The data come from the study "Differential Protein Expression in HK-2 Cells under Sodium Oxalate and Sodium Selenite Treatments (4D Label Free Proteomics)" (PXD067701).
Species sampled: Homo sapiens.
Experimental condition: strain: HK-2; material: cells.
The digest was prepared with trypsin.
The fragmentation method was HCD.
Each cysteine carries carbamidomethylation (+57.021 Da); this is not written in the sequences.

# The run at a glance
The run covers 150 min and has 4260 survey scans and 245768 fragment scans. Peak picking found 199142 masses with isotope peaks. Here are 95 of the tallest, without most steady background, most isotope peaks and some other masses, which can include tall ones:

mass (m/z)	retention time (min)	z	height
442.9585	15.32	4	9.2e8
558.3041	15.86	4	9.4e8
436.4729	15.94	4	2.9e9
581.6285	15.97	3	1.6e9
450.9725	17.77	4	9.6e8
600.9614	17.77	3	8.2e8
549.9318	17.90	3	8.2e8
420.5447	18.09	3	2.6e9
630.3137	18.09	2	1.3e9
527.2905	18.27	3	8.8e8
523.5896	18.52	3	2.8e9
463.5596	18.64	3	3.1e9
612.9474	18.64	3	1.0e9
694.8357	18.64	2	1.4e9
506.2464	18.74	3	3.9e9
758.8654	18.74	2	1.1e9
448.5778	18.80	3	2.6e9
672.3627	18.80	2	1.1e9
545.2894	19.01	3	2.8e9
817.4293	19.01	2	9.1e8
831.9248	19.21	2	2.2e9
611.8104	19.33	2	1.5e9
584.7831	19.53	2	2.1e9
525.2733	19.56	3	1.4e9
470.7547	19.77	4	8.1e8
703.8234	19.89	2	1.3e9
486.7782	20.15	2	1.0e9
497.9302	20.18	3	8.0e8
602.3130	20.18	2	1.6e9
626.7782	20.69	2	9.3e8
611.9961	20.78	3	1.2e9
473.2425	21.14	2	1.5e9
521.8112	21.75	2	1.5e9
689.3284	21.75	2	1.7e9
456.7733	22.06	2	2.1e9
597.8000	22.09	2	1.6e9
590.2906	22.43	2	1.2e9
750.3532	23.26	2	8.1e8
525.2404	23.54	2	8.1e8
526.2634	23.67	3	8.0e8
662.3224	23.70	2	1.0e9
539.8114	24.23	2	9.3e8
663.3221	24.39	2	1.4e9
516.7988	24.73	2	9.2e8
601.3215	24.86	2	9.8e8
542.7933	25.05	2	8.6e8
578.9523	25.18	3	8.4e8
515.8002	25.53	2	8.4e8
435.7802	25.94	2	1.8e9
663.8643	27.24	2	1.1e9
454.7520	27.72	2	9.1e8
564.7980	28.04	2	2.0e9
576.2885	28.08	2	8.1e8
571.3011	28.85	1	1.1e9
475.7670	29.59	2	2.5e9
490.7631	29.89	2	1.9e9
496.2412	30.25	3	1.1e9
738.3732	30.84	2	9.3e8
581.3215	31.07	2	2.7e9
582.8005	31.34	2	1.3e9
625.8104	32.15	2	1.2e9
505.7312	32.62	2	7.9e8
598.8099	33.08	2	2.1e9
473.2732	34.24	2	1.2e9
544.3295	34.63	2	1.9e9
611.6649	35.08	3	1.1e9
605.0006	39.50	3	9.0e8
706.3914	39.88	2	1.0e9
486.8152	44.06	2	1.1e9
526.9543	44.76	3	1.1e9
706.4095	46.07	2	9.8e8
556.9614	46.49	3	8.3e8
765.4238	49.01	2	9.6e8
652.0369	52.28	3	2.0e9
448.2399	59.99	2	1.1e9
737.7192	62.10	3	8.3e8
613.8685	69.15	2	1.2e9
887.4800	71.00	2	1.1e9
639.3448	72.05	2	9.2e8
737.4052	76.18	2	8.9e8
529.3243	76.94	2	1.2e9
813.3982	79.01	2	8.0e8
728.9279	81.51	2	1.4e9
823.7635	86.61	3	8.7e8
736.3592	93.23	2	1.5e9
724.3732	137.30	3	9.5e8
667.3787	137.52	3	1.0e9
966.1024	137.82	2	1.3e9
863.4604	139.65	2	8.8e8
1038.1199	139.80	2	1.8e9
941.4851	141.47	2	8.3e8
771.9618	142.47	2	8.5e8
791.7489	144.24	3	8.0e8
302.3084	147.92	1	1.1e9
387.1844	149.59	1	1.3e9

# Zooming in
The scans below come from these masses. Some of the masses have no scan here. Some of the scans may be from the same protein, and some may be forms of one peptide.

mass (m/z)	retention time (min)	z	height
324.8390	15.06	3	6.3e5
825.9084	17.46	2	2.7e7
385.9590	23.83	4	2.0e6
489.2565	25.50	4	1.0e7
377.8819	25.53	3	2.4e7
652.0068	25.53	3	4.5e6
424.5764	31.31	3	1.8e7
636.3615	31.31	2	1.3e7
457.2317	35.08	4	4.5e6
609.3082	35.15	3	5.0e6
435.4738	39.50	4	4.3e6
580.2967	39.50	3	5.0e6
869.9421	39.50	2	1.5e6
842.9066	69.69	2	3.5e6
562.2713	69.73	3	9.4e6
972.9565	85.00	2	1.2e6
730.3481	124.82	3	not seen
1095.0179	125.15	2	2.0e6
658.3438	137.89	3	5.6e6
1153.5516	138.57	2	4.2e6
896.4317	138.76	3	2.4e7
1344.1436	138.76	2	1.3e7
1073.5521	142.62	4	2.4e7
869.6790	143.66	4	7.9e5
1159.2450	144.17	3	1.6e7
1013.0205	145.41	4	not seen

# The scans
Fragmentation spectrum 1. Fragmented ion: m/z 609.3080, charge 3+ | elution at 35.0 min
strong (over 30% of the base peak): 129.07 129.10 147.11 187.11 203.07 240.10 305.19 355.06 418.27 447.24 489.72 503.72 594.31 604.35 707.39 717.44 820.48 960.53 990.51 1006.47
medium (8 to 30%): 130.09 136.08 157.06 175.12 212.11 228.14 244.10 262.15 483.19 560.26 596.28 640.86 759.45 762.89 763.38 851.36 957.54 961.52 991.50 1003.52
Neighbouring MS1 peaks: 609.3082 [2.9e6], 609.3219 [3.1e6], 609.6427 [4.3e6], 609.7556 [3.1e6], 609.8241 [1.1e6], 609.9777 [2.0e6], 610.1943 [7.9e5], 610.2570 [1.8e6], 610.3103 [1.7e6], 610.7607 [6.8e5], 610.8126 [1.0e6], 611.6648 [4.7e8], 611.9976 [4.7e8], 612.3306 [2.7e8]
Peptide call: SDVEDHSVHLLFSANR (secure, 99%)
Source protein: Thymidylate kinase (DTYMK, P23919)
Peaks accounted for:
| m/z | ion |
|---|---|
| 175.12 | y1 |
| 203.07 | b2 |
| 447.24 | y4 |
| 503.72 | b9^2 |
| 560.26 | b10^2 |
| 594.31 | y5 |
| 640.86 | y11^2 |
| 707.39 | y6 |
| 762.89 | y13^2 |
| 820.48 | y7 |
| 851.36 | b8-H2O |
| 957.54 | y8 |

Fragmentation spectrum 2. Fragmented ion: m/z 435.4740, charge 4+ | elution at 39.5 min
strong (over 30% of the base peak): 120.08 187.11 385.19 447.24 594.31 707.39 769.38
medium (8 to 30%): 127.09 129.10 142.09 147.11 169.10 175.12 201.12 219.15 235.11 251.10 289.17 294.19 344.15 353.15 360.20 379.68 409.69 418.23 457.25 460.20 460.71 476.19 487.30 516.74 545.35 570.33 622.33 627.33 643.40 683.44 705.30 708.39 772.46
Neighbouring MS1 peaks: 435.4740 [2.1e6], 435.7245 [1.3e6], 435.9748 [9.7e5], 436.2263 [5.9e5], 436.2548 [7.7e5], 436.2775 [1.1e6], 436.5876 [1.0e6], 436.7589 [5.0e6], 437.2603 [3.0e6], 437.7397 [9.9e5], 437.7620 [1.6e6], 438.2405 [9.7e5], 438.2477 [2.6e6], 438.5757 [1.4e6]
Compared with scan 1, the neutral mass is about 87.04 Da lighter. Recurring here: scan 1's y1, y4, y5 and y6. Moved by the same mass, divided by the ion's charge: that scan's b9^2 to 460.20 (b8^2 here), b10^2 to 516.74 (b9^2 here).
Peptide call: DVEDHSVHLLFSANR (secure, 99%)
Source protein: Thymidylate kinase (DTYMK, P23919)
Peaks accounted for:
| m/z | ion |
|---|---|
| 120.08 | immonium F |
| 175.12 | y1 |
| 187.11 | a2 |
| 235.11 | int FS |
| 289.17 | y2 |
| 344.15 | b3 |
| 360.20 | y3 |
| 447.24 | y4 |
| 460.20 | b8^2 |
| 516.74 | b9^2 |
| 594.31 | y5 |
| 707.39 | y6 |

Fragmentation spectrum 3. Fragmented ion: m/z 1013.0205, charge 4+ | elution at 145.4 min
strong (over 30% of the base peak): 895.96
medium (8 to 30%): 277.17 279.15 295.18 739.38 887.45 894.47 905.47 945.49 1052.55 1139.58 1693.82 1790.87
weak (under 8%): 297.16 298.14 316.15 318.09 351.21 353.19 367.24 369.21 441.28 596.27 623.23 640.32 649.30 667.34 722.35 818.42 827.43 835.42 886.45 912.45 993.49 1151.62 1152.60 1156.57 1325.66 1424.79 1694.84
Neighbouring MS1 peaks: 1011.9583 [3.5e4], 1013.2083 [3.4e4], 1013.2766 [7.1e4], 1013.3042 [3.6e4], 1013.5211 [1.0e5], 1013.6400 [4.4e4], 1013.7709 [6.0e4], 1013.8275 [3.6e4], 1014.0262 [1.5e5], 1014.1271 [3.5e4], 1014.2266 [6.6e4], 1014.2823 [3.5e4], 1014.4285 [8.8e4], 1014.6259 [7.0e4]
Peptide call: GSTPEAAAQVVQWVSFADSDIVPPASTWVFPTLGIMHH (uncertain, 60%)
Source protein: Elongation factor 1-gamma (EEF1G, P26641), if the peptide is right
Peaks accounted for:
| m/z | ion |
|---|---|
| 298.14 | int PEA |
| 316.15 | int SDI |
| 318.09 | int DSD |
| 353.19 | int PPAS |
| 369.21 | int PTLG |
| 596.27 | b7-H2O |
| 640.32 | int PPASTW |
| 887.45 | y8-H2O |
| 895.96 | y16^2 |
| 905.47 | y8 |
| 912.45 | b10 |
| 945.49 | y17^2 |
| 993.49 | b11-H2O |
| 1052.55 | y9 |
| 1139.58 | b12 |
| 1151.62 | y10 |
| 1325.66 | b13 |

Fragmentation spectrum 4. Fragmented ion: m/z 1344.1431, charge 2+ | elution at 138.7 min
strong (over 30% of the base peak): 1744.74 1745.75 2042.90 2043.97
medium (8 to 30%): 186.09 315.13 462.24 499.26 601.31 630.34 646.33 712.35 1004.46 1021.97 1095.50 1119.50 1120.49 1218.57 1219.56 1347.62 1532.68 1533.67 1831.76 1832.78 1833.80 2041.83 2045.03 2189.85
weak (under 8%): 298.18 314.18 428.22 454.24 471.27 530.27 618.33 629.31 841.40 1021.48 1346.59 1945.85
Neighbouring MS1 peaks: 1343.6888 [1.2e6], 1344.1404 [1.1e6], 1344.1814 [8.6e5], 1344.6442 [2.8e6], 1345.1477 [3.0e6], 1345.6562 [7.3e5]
Peptide call: GQELAFPLSPDWQVDYESYTWR (secure, 99%)
Source protein: Elongation factor 1-gamma (EEF1G, P26641)
Peaks accounted for:
| m/z | ion |
|---|---|
| 186.09 | b2 |
| 298.18 | int PLS |
| 314.18 | int ELA |
| 315.13 | b3 |
| 428.22 | b4 |
| 462.24 | y3 |
| 499.26 | b5 |
| 618.33 | a6 |
| 629.31 | b6-NH3 |
| 646.33 | b6 |
| 712.35 | y5 |
| 841.40 | y6 |
| 1004.46 | y7 |
| 1021.48 | y16^2 |
| 1119.50 | y8 |
| 1218.57 | y9 |
| 1346.59 | y10 |
| 1532.68 | y11 |
| 1533.67 | y11 iso1 |
| 1744.74 | y13 |
| 1831.76 | y14 |

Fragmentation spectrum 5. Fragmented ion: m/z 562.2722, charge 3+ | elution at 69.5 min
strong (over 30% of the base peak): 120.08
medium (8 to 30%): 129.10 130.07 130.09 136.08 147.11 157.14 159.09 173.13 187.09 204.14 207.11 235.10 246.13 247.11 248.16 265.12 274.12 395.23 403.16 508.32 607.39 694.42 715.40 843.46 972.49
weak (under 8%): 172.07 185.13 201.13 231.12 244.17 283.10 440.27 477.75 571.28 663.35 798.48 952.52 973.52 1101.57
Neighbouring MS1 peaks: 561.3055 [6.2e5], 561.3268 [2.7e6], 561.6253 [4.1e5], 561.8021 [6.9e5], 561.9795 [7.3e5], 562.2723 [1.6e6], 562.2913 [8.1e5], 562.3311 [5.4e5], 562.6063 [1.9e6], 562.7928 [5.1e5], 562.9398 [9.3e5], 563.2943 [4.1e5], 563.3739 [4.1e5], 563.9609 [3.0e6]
Peptide call: EYFSWEGAFQHVGK (probable, 90%)
Source protein: Elongation factor 1-gamma (EEF1G, P26641)
Peaks accounted for:
| m/z | ion |
|---|---|
| 120.08 | immonium F |
| 129.10 | y1-H2O |
| 130.09 | y1-NH3 |
| 136.08 | immonium Y |
| 147.11 | y1 |
| 159.09 | immonium W |
| 204.14 | y2 |
| 246.13 | int SW-CO |
| 265.12 | a2 |
| 274.12 | int SW |
| 403.16 | int SWE |
| 440.27 | y4 |
| 477.75 | y9-H2O^2 |
| 571.28 | y10-NH3^2 |
| 715.40 | y6 |
| 843.46 | y8 |
| 972.49 | y9 |

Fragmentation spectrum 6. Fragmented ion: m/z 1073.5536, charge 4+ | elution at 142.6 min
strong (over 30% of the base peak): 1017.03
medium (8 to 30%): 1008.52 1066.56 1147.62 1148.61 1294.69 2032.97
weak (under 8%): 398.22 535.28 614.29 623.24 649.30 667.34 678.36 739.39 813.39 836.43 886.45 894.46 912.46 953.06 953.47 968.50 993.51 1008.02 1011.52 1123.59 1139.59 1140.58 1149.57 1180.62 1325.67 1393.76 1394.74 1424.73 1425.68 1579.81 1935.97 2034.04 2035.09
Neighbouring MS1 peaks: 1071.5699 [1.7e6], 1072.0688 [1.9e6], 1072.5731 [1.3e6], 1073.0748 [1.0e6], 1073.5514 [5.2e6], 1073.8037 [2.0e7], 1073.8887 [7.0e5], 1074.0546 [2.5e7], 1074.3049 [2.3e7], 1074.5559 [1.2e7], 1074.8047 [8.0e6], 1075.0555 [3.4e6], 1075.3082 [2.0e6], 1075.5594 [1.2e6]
Peptide call: GSTPEAAAQVVQWVSFADSDIVPPASTWVFPTLGIMHHNK (probable, 90%)
Source protein: Elongation factor 1-gamma (EEF1G, P26641)
Peaks accounted for:
| m/z | ion |
|---|---|
| 398.22 | y3 |
| 535.28 | y4 |
| 614.29 | b7 |
| 649.30 | y5-NH3 |
| 678.36 | y18^3 |
| 813.39 | b9 |
| 836.43 | y7 |
| 912.46 | b10 |
| 968.50 | y17^2 |
| 993.51 | b11-H2O |
| 1008.02 | y18-H2O^2 |
| 1008.52 | y18-NH3^2 |
| 1011.52 | b11 |
| 1017.03 | y18^2 |
| 1066.56 | y19^2 |
| 1139.59 | b12 |
| 1147.62 | y10 |
| 1180.62 | y21^2 |
| 1294.69 | y11 |
| 1325.67 | b13 |
| 1393.76 | y12 |
| 1424.73 | b14 |
| 1425.68 | y26-NH3^2 |
| 1579.81 | y13 |
| 1935.97 | y17 |

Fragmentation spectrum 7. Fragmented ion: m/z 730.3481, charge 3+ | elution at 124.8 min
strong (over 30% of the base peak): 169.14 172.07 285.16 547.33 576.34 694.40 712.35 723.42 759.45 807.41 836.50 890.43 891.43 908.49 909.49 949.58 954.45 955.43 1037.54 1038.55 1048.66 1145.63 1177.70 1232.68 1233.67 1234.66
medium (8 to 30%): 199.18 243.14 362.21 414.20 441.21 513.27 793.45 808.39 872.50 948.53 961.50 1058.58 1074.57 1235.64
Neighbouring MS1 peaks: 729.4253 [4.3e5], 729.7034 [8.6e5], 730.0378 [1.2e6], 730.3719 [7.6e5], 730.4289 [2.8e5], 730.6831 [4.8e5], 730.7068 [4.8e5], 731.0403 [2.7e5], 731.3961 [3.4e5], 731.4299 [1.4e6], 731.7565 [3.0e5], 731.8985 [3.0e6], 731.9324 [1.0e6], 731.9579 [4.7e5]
Peptide call: FPLSPDWQVDYESYTWR (uncertain, 60%)
Source protein: Elongation factor 1-gamma (EEF1G, P26641), if the peptide is right
Peaks accounted for:
| m/z | ion |
|---|---|
| 712.35 | y5 |
| 954.45 | b8-NH3 |

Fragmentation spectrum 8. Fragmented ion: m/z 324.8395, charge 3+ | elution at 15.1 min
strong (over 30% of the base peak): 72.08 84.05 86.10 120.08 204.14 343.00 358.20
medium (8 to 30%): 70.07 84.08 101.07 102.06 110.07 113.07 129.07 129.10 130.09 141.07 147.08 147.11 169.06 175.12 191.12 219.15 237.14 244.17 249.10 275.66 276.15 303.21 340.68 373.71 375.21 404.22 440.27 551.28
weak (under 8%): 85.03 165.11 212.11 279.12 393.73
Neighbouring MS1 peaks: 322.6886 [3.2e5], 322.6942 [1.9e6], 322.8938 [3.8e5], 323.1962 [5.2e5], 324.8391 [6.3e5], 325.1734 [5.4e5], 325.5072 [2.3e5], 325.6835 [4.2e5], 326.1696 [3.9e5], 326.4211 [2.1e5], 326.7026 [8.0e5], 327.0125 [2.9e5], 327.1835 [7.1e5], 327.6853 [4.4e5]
Compared with scan 5, the neutral mass is about 712.30 Da lighter. Recurring here: scan 5's y1, y2 and y4.
Peptide call: EGAFQHVGK (secure, 99%)
Source protein: Elongation factor 1-gamma (EEF1G, P26641)
Peaks accounted for:
| m/z | ion |
|---|---|
| 72.08 | immonium V |
| 84.05 | immonium E-H2O |
| 84.08 | immonium K-NH3 |
| 101.07 | immonium Q |
| 102.06 | a1 |
| 110.07 | immonium H |
| 120.08 | immonium F |
| 129.07 | int GA |
| 129.10 | y1-H2O |
| 130.09 | y1-NH3 |
| 147.11 | y1 |
| 169.06 | b2-H2O |
| 204.14 | y2 |
| 237.14 | int HV |
| 276.15 | y5-NH3^2 |
| 303.21 | y3 |
| 358.20 | y6^2 |
| 440.27 | y4 |

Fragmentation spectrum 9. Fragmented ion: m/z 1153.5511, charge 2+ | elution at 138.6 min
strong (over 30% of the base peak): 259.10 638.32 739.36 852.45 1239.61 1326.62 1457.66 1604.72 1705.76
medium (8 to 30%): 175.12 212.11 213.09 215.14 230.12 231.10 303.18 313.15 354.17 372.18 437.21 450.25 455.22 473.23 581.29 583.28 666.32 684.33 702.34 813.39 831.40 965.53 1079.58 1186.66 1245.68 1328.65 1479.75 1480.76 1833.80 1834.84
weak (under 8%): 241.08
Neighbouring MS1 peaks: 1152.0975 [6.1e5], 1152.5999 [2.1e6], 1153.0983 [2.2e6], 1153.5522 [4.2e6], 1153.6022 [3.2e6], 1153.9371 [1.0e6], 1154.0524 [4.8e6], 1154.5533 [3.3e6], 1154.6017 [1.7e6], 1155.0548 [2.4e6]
Peptide call: EELTQTFMSCNLITGMFQR (secure, 99%)
Source protein: Elongation factor 1-gamma (EEF1G, P26641)
Peaks accounted for:
| m/z | ion |
|---|---|
| 175.12 | y1 |
| 212.11 | int TQ-H2O |
| 215.14 | int LT |
| 230.12 | int TQ |
| 231.10 | a2 |
| 241.08 | b2-H2O |
| 259.10 | b2 |
| 303.18 | y2 |
| 354.17 | b3-H2O |
| 372.18 | b3 |
| 450.25 | y3 |
| 455.22 | b4-H2O |
| 473.23 | b4 |
| 581.29 | y4 |
| 583.28 | b5-H2O |
| 638.32 | y5 |
| 684.33 | b6-H2O |
| 702.34 | b6 |
| 739.36 | y6 |
| 831.40 | b7-H2O |
| 852.45 | y7 |
| 965.53 | y8 |
| 1079.58 | y9 |
| 1239.61 | y10 |

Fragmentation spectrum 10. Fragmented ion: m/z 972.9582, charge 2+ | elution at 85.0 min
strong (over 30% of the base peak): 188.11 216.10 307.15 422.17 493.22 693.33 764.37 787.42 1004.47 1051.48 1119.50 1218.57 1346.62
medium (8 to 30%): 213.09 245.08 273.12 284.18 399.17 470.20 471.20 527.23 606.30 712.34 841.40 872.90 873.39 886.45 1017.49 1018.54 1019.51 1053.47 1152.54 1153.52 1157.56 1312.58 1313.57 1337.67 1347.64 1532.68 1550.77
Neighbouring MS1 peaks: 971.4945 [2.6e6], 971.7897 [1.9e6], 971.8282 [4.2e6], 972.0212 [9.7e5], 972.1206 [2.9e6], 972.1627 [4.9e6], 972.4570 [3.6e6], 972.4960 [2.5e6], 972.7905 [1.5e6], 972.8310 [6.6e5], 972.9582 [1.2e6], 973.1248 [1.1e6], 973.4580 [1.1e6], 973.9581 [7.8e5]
Against scan 4, this peptide measures about 742.37 Da lighter. The peaks in common include scan 4's y5, y6, y7, y8, y9, y10 and y11.
Peptide call: LSPDWQVDYESYTWR (probable, 90%)
Source protein: Elongation factor 1-gamma (EEF1G, P26641)
Peaks accounted for:
| m/z | ion |
|---|---|
| 712.34 | y5 |
| 841.40 | y6 |
| 872.90 | y13^2 |
| 1004.47 | y7 |
| 1119.50 | y8 |
| 1218.57 | y9 |
| 1346.62 | y10 |
| 1532.68 | y11 |

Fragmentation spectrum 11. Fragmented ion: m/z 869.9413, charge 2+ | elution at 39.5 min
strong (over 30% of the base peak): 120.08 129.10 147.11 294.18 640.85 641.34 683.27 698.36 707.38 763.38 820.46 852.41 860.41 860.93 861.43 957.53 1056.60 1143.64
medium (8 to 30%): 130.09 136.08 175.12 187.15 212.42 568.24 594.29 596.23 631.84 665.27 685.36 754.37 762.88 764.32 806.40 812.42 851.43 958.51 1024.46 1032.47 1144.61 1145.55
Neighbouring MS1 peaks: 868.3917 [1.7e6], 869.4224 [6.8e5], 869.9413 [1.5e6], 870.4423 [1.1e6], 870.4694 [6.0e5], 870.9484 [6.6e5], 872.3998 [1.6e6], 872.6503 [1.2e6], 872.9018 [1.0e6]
Same neutral mass as scan 2, at another charge and at about the same time. Recurring here: scan 2's y1, y5 and y6.
Peptide call: DVEDHSVHLLFSANR (secure, 99%)
Source protein: Thymidylate kinase (DTYMK, P23919)
Peaks accounted for:
| m/z | ion |
|---|---|
| 120.08 | immonium F |
| 175.12 | y1 |
| 568.24 | a5 |
| 594.29 | y5 |
| 596.23 | b5 |
| 631.84 | y11-H2O^2 |
| 640.85 | y11^2 |
| 683.27 | b6 |
| 698.36 | y12^2 |
| 707.38 | y6 |
| 754.37 | y13-NH3^2 |
| 762.88 | y13^2 |
| 763.38 | y13^2 iso1 |
| 764.32 | b7-H2O |
| 812.42 | y14^2 |
| 820.46 | y7 |
| 860.93 | parent-H2O^2 |
| 861.43 | parent-NH3^2 |
| 957.53 | y8 |
| 1032.47 | b9 |
| 1056.60 | y9 |
| 1143.64 | y10 |
| 1145.55 | b10 |

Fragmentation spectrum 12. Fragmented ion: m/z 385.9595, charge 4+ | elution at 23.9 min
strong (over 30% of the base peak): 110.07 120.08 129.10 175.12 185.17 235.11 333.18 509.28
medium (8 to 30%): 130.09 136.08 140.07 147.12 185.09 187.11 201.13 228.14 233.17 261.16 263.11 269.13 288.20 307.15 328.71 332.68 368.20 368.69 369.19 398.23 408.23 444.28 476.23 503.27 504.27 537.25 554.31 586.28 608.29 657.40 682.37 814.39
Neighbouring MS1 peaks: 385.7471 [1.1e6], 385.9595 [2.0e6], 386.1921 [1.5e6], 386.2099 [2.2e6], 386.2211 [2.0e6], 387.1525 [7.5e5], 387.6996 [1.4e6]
Peptide call: VILTYHDIGMNHK (probable, 90%)
Source protein: Protein NDRG1 (NDRG1, Q92597)
Peaks accounted for:
| m/z | ion |
|---|---|
| 110.07 | immonium H |
| 129.10 | y1-H2O |
| 130.09 | y1-NH3 |
| 136.08 | immonium Y |
| 147.12 | y1 |
| 185.17 | a2 |
| 476.23 | y8^2 |
| 586.28 | y5 |
| 608.29 | y10^2 |
| 814.39 | y7 |

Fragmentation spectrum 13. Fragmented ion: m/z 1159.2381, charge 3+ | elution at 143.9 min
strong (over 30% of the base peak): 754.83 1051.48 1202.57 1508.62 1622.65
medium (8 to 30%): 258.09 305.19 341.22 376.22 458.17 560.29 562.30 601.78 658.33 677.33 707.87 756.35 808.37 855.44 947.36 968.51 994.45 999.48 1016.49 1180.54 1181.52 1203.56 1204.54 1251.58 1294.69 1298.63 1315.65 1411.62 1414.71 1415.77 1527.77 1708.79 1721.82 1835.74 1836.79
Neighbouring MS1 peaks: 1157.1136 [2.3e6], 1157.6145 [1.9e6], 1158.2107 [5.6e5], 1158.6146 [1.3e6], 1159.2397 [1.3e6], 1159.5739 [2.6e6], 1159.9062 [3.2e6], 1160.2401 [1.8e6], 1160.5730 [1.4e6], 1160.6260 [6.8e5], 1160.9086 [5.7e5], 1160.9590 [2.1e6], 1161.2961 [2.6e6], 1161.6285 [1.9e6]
Peptide call: FALNNPEMVEGLVLINVNPCAEGWMDWAASK (probable, 90%)
Source protein: Protein NDRG1 (NDRG1, Q92597)
Peaks accounted for:
| m/z | ion |
|---|---|
| 258.09 | int PC |
| 305.19 | y3 |
| 341.22 | int LIN |
| 376.22 | y4 |
| 458.17 | int PCAE |
| 560.29 | b5 |
| 562.30 | y5 |
| 677.33 | y6 |
| 754.83 | y13^2 |
| 808.37 | y7 |
| 994.45 | y8 |
| 999.48 | b9-NH3 |
| 1016.49 | b9 |
| 1051.48 | y9 |
| 1180.54 | y10 |
| 1202.57 | b11 |
| 1251.58 | y11 |
| 1298.63 | b12-NH3 |
| 1315.65 | b12 |
| 1414.71 | b13 |
| 1508.62 | y13 |
| 1527.77 | b14 |

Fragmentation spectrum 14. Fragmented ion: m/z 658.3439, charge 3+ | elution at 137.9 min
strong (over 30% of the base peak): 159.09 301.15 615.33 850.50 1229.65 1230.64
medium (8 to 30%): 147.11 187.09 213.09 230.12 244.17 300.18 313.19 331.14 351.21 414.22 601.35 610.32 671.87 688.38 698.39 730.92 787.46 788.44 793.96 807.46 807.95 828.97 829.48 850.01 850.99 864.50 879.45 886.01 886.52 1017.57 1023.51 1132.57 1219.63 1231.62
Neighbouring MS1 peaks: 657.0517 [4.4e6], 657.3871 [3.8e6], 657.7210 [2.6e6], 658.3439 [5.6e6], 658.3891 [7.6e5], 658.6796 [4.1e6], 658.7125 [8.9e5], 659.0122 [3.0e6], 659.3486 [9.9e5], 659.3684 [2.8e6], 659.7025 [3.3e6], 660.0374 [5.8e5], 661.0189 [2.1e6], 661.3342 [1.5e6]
Peptide call: SGWTQALPDMVVSHLFGK (secure, 99%)
Source protein: Protein NDRG1 (NDRG1, Q92597)
Peaks accounted for:
| m/z | ion |
|---|---|
| 147.11 | y1 |
| 159.09 | immonium W |
| 213.09 | int PD |
| 230.12 | int TQ |
| 301.15 | int TQA |
| 313.19 | int QAL |
| 331.14 | b3 |
| 351.21 | y3 |
| 601.35 | y5 |
| 610.32 | y16^3 |
| 615.33 | y11^2 |
| 671.87 | y12^2 |
| 688.38 | y6 |
| 698.39 | y13-H2O^2 |
| 787.46 | y7 |
| 886.52 | y8 |
| 1017.57 | y9 |
| 1229.65 | y11 |

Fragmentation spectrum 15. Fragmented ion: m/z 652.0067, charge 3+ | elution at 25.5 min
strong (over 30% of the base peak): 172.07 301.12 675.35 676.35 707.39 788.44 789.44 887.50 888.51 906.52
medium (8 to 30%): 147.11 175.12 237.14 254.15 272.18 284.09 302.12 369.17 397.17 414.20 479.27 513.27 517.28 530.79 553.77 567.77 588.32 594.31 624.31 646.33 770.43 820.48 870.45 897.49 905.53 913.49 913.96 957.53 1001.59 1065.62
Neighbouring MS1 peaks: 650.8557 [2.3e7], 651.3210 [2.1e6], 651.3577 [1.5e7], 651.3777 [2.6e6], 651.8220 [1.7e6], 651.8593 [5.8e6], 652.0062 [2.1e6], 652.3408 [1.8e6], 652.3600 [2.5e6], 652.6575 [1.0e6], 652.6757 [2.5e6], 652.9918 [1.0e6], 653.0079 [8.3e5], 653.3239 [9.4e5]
Compared with scan 1, this peptide measures about 128.10 Da heavier. Shared peaks include scan 1's y1, y5, y6, y7 and y8. Moved by the same mass, divided by the ion's charge: scan 1's b9^2 to 567.77 (b10^2 here), b10^2 to 624.31 (b11^2 here).
Peptide call: KSDVEDHSVHLLFSANR (probable, 90%)
Source protein: Thymidylate kinase (DTYMK, P23919)
Peaks accounted for:
| m/z | ion |
|---|---|
| 175.12 | y1 |
| 479.27 | y8^2 |
| 567.77 | b10^2 |
| 594.31 | y5 |
| 624.31 | b11^2 |
| 646.33 | parent-NH3^3 |
| 707.39 | y6 |
| 820.48 | y7 |
| 957.53 | y8 |

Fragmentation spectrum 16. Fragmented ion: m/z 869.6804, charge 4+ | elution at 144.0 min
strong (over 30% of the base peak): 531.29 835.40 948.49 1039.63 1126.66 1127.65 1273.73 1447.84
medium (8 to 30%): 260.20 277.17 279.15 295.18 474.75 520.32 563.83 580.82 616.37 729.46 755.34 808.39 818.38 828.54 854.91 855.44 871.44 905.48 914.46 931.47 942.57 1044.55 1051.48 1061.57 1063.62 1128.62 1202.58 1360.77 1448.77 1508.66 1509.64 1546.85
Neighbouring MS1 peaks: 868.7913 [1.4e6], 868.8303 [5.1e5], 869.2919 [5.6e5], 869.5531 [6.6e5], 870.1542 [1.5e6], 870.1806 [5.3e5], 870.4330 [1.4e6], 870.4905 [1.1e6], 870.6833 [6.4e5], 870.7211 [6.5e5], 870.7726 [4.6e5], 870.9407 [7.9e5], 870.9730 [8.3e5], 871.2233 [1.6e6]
Peptide call: FALNNPEMVEGLVLINVNPCAEGWMDWAASK (uncertain, 60%)
Source protein: Protein NDRG1 (NDRG1, Q92597), if the peptide is right
Peaks accounted for:
| m/z | ion |
|---|---|
| 1051.48 | y9 |
| 1508.66 | y13 |

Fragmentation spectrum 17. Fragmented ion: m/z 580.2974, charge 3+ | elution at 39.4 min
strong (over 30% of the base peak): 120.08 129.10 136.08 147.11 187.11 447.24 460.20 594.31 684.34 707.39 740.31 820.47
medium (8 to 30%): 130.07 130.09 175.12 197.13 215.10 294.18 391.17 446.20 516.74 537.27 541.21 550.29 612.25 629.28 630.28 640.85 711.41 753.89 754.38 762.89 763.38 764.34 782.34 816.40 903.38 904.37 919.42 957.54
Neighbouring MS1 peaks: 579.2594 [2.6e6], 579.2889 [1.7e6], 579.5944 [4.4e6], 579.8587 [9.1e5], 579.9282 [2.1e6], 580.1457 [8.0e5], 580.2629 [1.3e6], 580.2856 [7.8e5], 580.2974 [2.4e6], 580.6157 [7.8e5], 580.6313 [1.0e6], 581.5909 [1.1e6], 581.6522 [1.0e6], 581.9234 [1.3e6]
The same neutral mass as scan 11, in a different charge state and at about the same time. Recurring here: that scan's y1, y5, y6, y7, y8, y11^2 and y13^2.
Peptide call: DVEDHSVHLLFSANR (secure, 99%)
Source protein: Thymidylate kinase (DTYMK, P23919)
Peaks accounted for:
| m/z | ion |
|---|---|
| 120.08 | immonium F |
| 175.12 | y1 |
| 187.11 | a2 |
| 215.10 | b2 |
| 447.24 | y4 |
| 460.20 | b8^2 |
| 516.74 | b9^2 |
| 594.31 | y5 |
| 640.85 | y11^2 |
| 707.39 | y6 |
| 753.89 | y13-H2O^2 |
| 754.38 | y13-NH3^2 |
| 762.89 | y13^2 |
| 764.34 | b7-H2O |
| 782.34 | b7 |
| 820.47 | y7 |
| 957.54 | y8 |

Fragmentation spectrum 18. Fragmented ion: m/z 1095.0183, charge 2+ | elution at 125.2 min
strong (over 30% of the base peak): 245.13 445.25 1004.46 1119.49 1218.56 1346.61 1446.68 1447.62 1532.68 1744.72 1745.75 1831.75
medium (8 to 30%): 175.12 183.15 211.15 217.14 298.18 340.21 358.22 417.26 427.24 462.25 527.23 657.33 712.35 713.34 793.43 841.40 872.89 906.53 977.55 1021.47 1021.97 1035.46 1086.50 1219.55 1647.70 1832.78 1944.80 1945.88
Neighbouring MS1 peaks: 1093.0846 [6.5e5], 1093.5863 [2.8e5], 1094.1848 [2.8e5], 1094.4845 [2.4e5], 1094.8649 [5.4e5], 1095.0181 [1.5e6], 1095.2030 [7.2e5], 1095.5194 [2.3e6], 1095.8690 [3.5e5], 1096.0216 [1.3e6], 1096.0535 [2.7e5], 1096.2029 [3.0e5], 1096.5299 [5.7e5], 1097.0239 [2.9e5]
Compared with scan 10, this peptide measures about 244.12 Da heavier. Shared peaks include that scan's y5, y6, y7, y8, y9, y10, y11 and y13^2.
Peptide call: FPLSPDWQVDYESYTWR (secure, 99%)
Source protein: Elongation factor 1-gamma (EEF1G, P26641)
Peaks accounted for:
| m/z | ion |
|---|---|
| 175.12 | y1 |
| 183.15 | int PL-CO |
| 211.15 | int PL |
| 217.14 | a2 |
| 245.13 | b2 |
| 298.18 | int PLS |
| 340.21 | b3-H2O |
| 358.22 | b3 |
| 427.24 | b4-H2O |
| 445.25 | b4 |
| 462.25 | y3 |
| 527.23 | int PDWQ |
| 657.33 | b6 |
| 712.35 | y5 |
| 841.40 | y6 |
| 872.89 | y13^2 |
| 1004.46 | y7 |
| 1021.47 | y16^2 |
| 1021.97 | y16^2 iso1 |
| 1086.50 | parent-NH3^2 |
| 1119.49 | y8 |
| 1218.56 | y9 |
| 1346.61 | y10 |
| 1532.68 | y11 |
| 1647.70 | y12 |

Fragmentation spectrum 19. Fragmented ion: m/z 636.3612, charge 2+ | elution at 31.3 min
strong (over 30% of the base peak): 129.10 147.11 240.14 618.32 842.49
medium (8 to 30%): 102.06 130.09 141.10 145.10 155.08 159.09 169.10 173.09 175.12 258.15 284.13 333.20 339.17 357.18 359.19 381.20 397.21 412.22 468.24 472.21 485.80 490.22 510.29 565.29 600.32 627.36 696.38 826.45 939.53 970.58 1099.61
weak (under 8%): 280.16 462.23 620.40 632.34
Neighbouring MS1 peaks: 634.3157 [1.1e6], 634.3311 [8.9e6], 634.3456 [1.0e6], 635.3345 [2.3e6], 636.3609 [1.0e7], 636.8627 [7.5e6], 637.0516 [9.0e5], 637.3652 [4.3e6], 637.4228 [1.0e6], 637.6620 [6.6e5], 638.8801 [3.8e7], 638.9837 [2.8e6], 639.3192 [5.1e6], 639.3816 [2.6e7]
Peptide call: ATEKPLGELWK (secure, 99%)
Source protein: Thymidylate kinase (DTYMK, P23919)
Peaks accounted for:
| m/z | ion |
|---|---|
| 102.06 | immonium E |
| 129.10 | y1-H2O |
| 130.09 | y1-NH3 |
| 145.10 | a2 |
| 147.11 | y1 |
| 155.08 | b2-H2O |
| 159.09 | immonium W |
| 173.09 | b2 |
| 240.14 | int EK-H2O |
| 258.15 | int EK |
| 284.13 | b3-H2O |
| 333.20 | y2 |
| 397.21 | int PLGE |
| 412.22 | b4-H2O |
| 485.80 | y8^2 |
| 510.29 | int PLGEL |
| 627.36 | parent-H2O^2 |
| 632.34 | y5 |
| 696.38 | int PLGELW |
| 826.45 | b8 |
| 842.49 | y7 |
| 939.53 | b9 |
| 970.58 | y8 |
| 1099.61 | y9 |

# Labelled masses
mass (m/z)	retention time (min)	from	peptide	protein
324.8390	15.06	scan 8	EGAFQHVGK	EEF1G
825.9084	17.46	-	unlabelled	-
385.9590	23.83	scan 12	VILTYHDIGMNHK	NDRG1
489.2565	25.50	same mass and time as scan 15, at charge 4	KSDVEDHSVHLLFSANR	DTYMK
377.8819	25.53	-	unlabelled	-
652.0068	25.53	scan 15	KSDVEDHSVHLLFSANR	DTYMK
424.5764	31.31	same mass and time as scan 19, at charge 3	ATEKPLGELWK	DTYMK
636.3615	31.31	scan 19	ATEKPLGELWK	DTYMK
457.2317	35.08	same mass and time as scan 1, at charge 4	SDVEDHSVHLLFSANR	DTYMK
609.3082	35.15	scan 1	SDVEDHSVHLLFSANR	DTYMK
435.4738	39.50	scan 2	DVEDHSVHLLFSANR	DTYMK
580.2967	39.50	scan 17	DVEDHSVHLLFSANR	DTYMK
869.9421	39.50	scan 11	DVEDHSVHLLFSANR	DTYMK
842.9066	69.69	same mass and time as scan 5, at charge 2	EYFSWEGAFQHVGK	EEF1G
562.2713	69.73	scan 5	EYFSWEGAFQHVGK	EEF1G
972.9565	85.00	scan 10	LSPDWQVDYESYTWR	EEF1G
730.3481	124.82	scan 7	FPLSPDWQVDYESYTWR (uncertain)	EEF1G, if the peptide is right
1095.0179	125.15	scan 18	FPLSPDWQVDYESYTWR	EEF1G
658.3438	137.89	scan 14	SGWTQALPDMVVSHLFGK	NDRG1
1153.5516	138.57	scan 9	EELTQTFMSCNLITGMFQR	EEF1G
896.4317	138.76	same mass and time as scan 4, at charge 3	GQELAFPLSPDWQVDYESYTWR	EEF1G
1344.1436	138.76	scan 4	GQELAFPLSPDWQVDYESYTWR	EEF1G
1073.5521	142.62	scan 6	GSTPEAAAQVVQWVSFADSDIVPPASTWVFPTLGIMHHNK	EEF1G
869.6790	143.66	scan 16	FALNNPEMVEGLVLINVNPCAEGWMDWAASK (uncertain)	NDRG1, if the peptide is right
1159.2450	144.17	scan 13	FALNNPEMVEGLVLINVNPCAEGWMDWAASK	NDRG1
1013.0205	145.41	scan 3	GSTPEAAAQVVQWVSFADSDIVPPASTWVFPTLGIMHH (uncertain)	EEF1G, if the peptide is right

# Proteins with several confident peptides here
- Scans 1, 2, 11, 15, 17 and 19: 4 peptides of Thymidylate kinase (DTYMK, P23919). These scans cover residues 60-76 and 202-212 of its 212 residues.
- Scans 4, 5, 6, 8, 9, 10 and 18: 7 peptides of Elongation factor 1-gamma (EEF1G, P26641). These scans cover residues 86-125, 330-348, 379-400 and 415-428 of its 437 residues. Scans 3 and 7 may belong here too.
- Scans 12, 13 and 14: 3 peptides of Protein NDRG1 (NDRG1, Q92597). These scans cover residues 58-70, 149-179 and 181-198 of its 394 residues. Scan 16 may belong here too.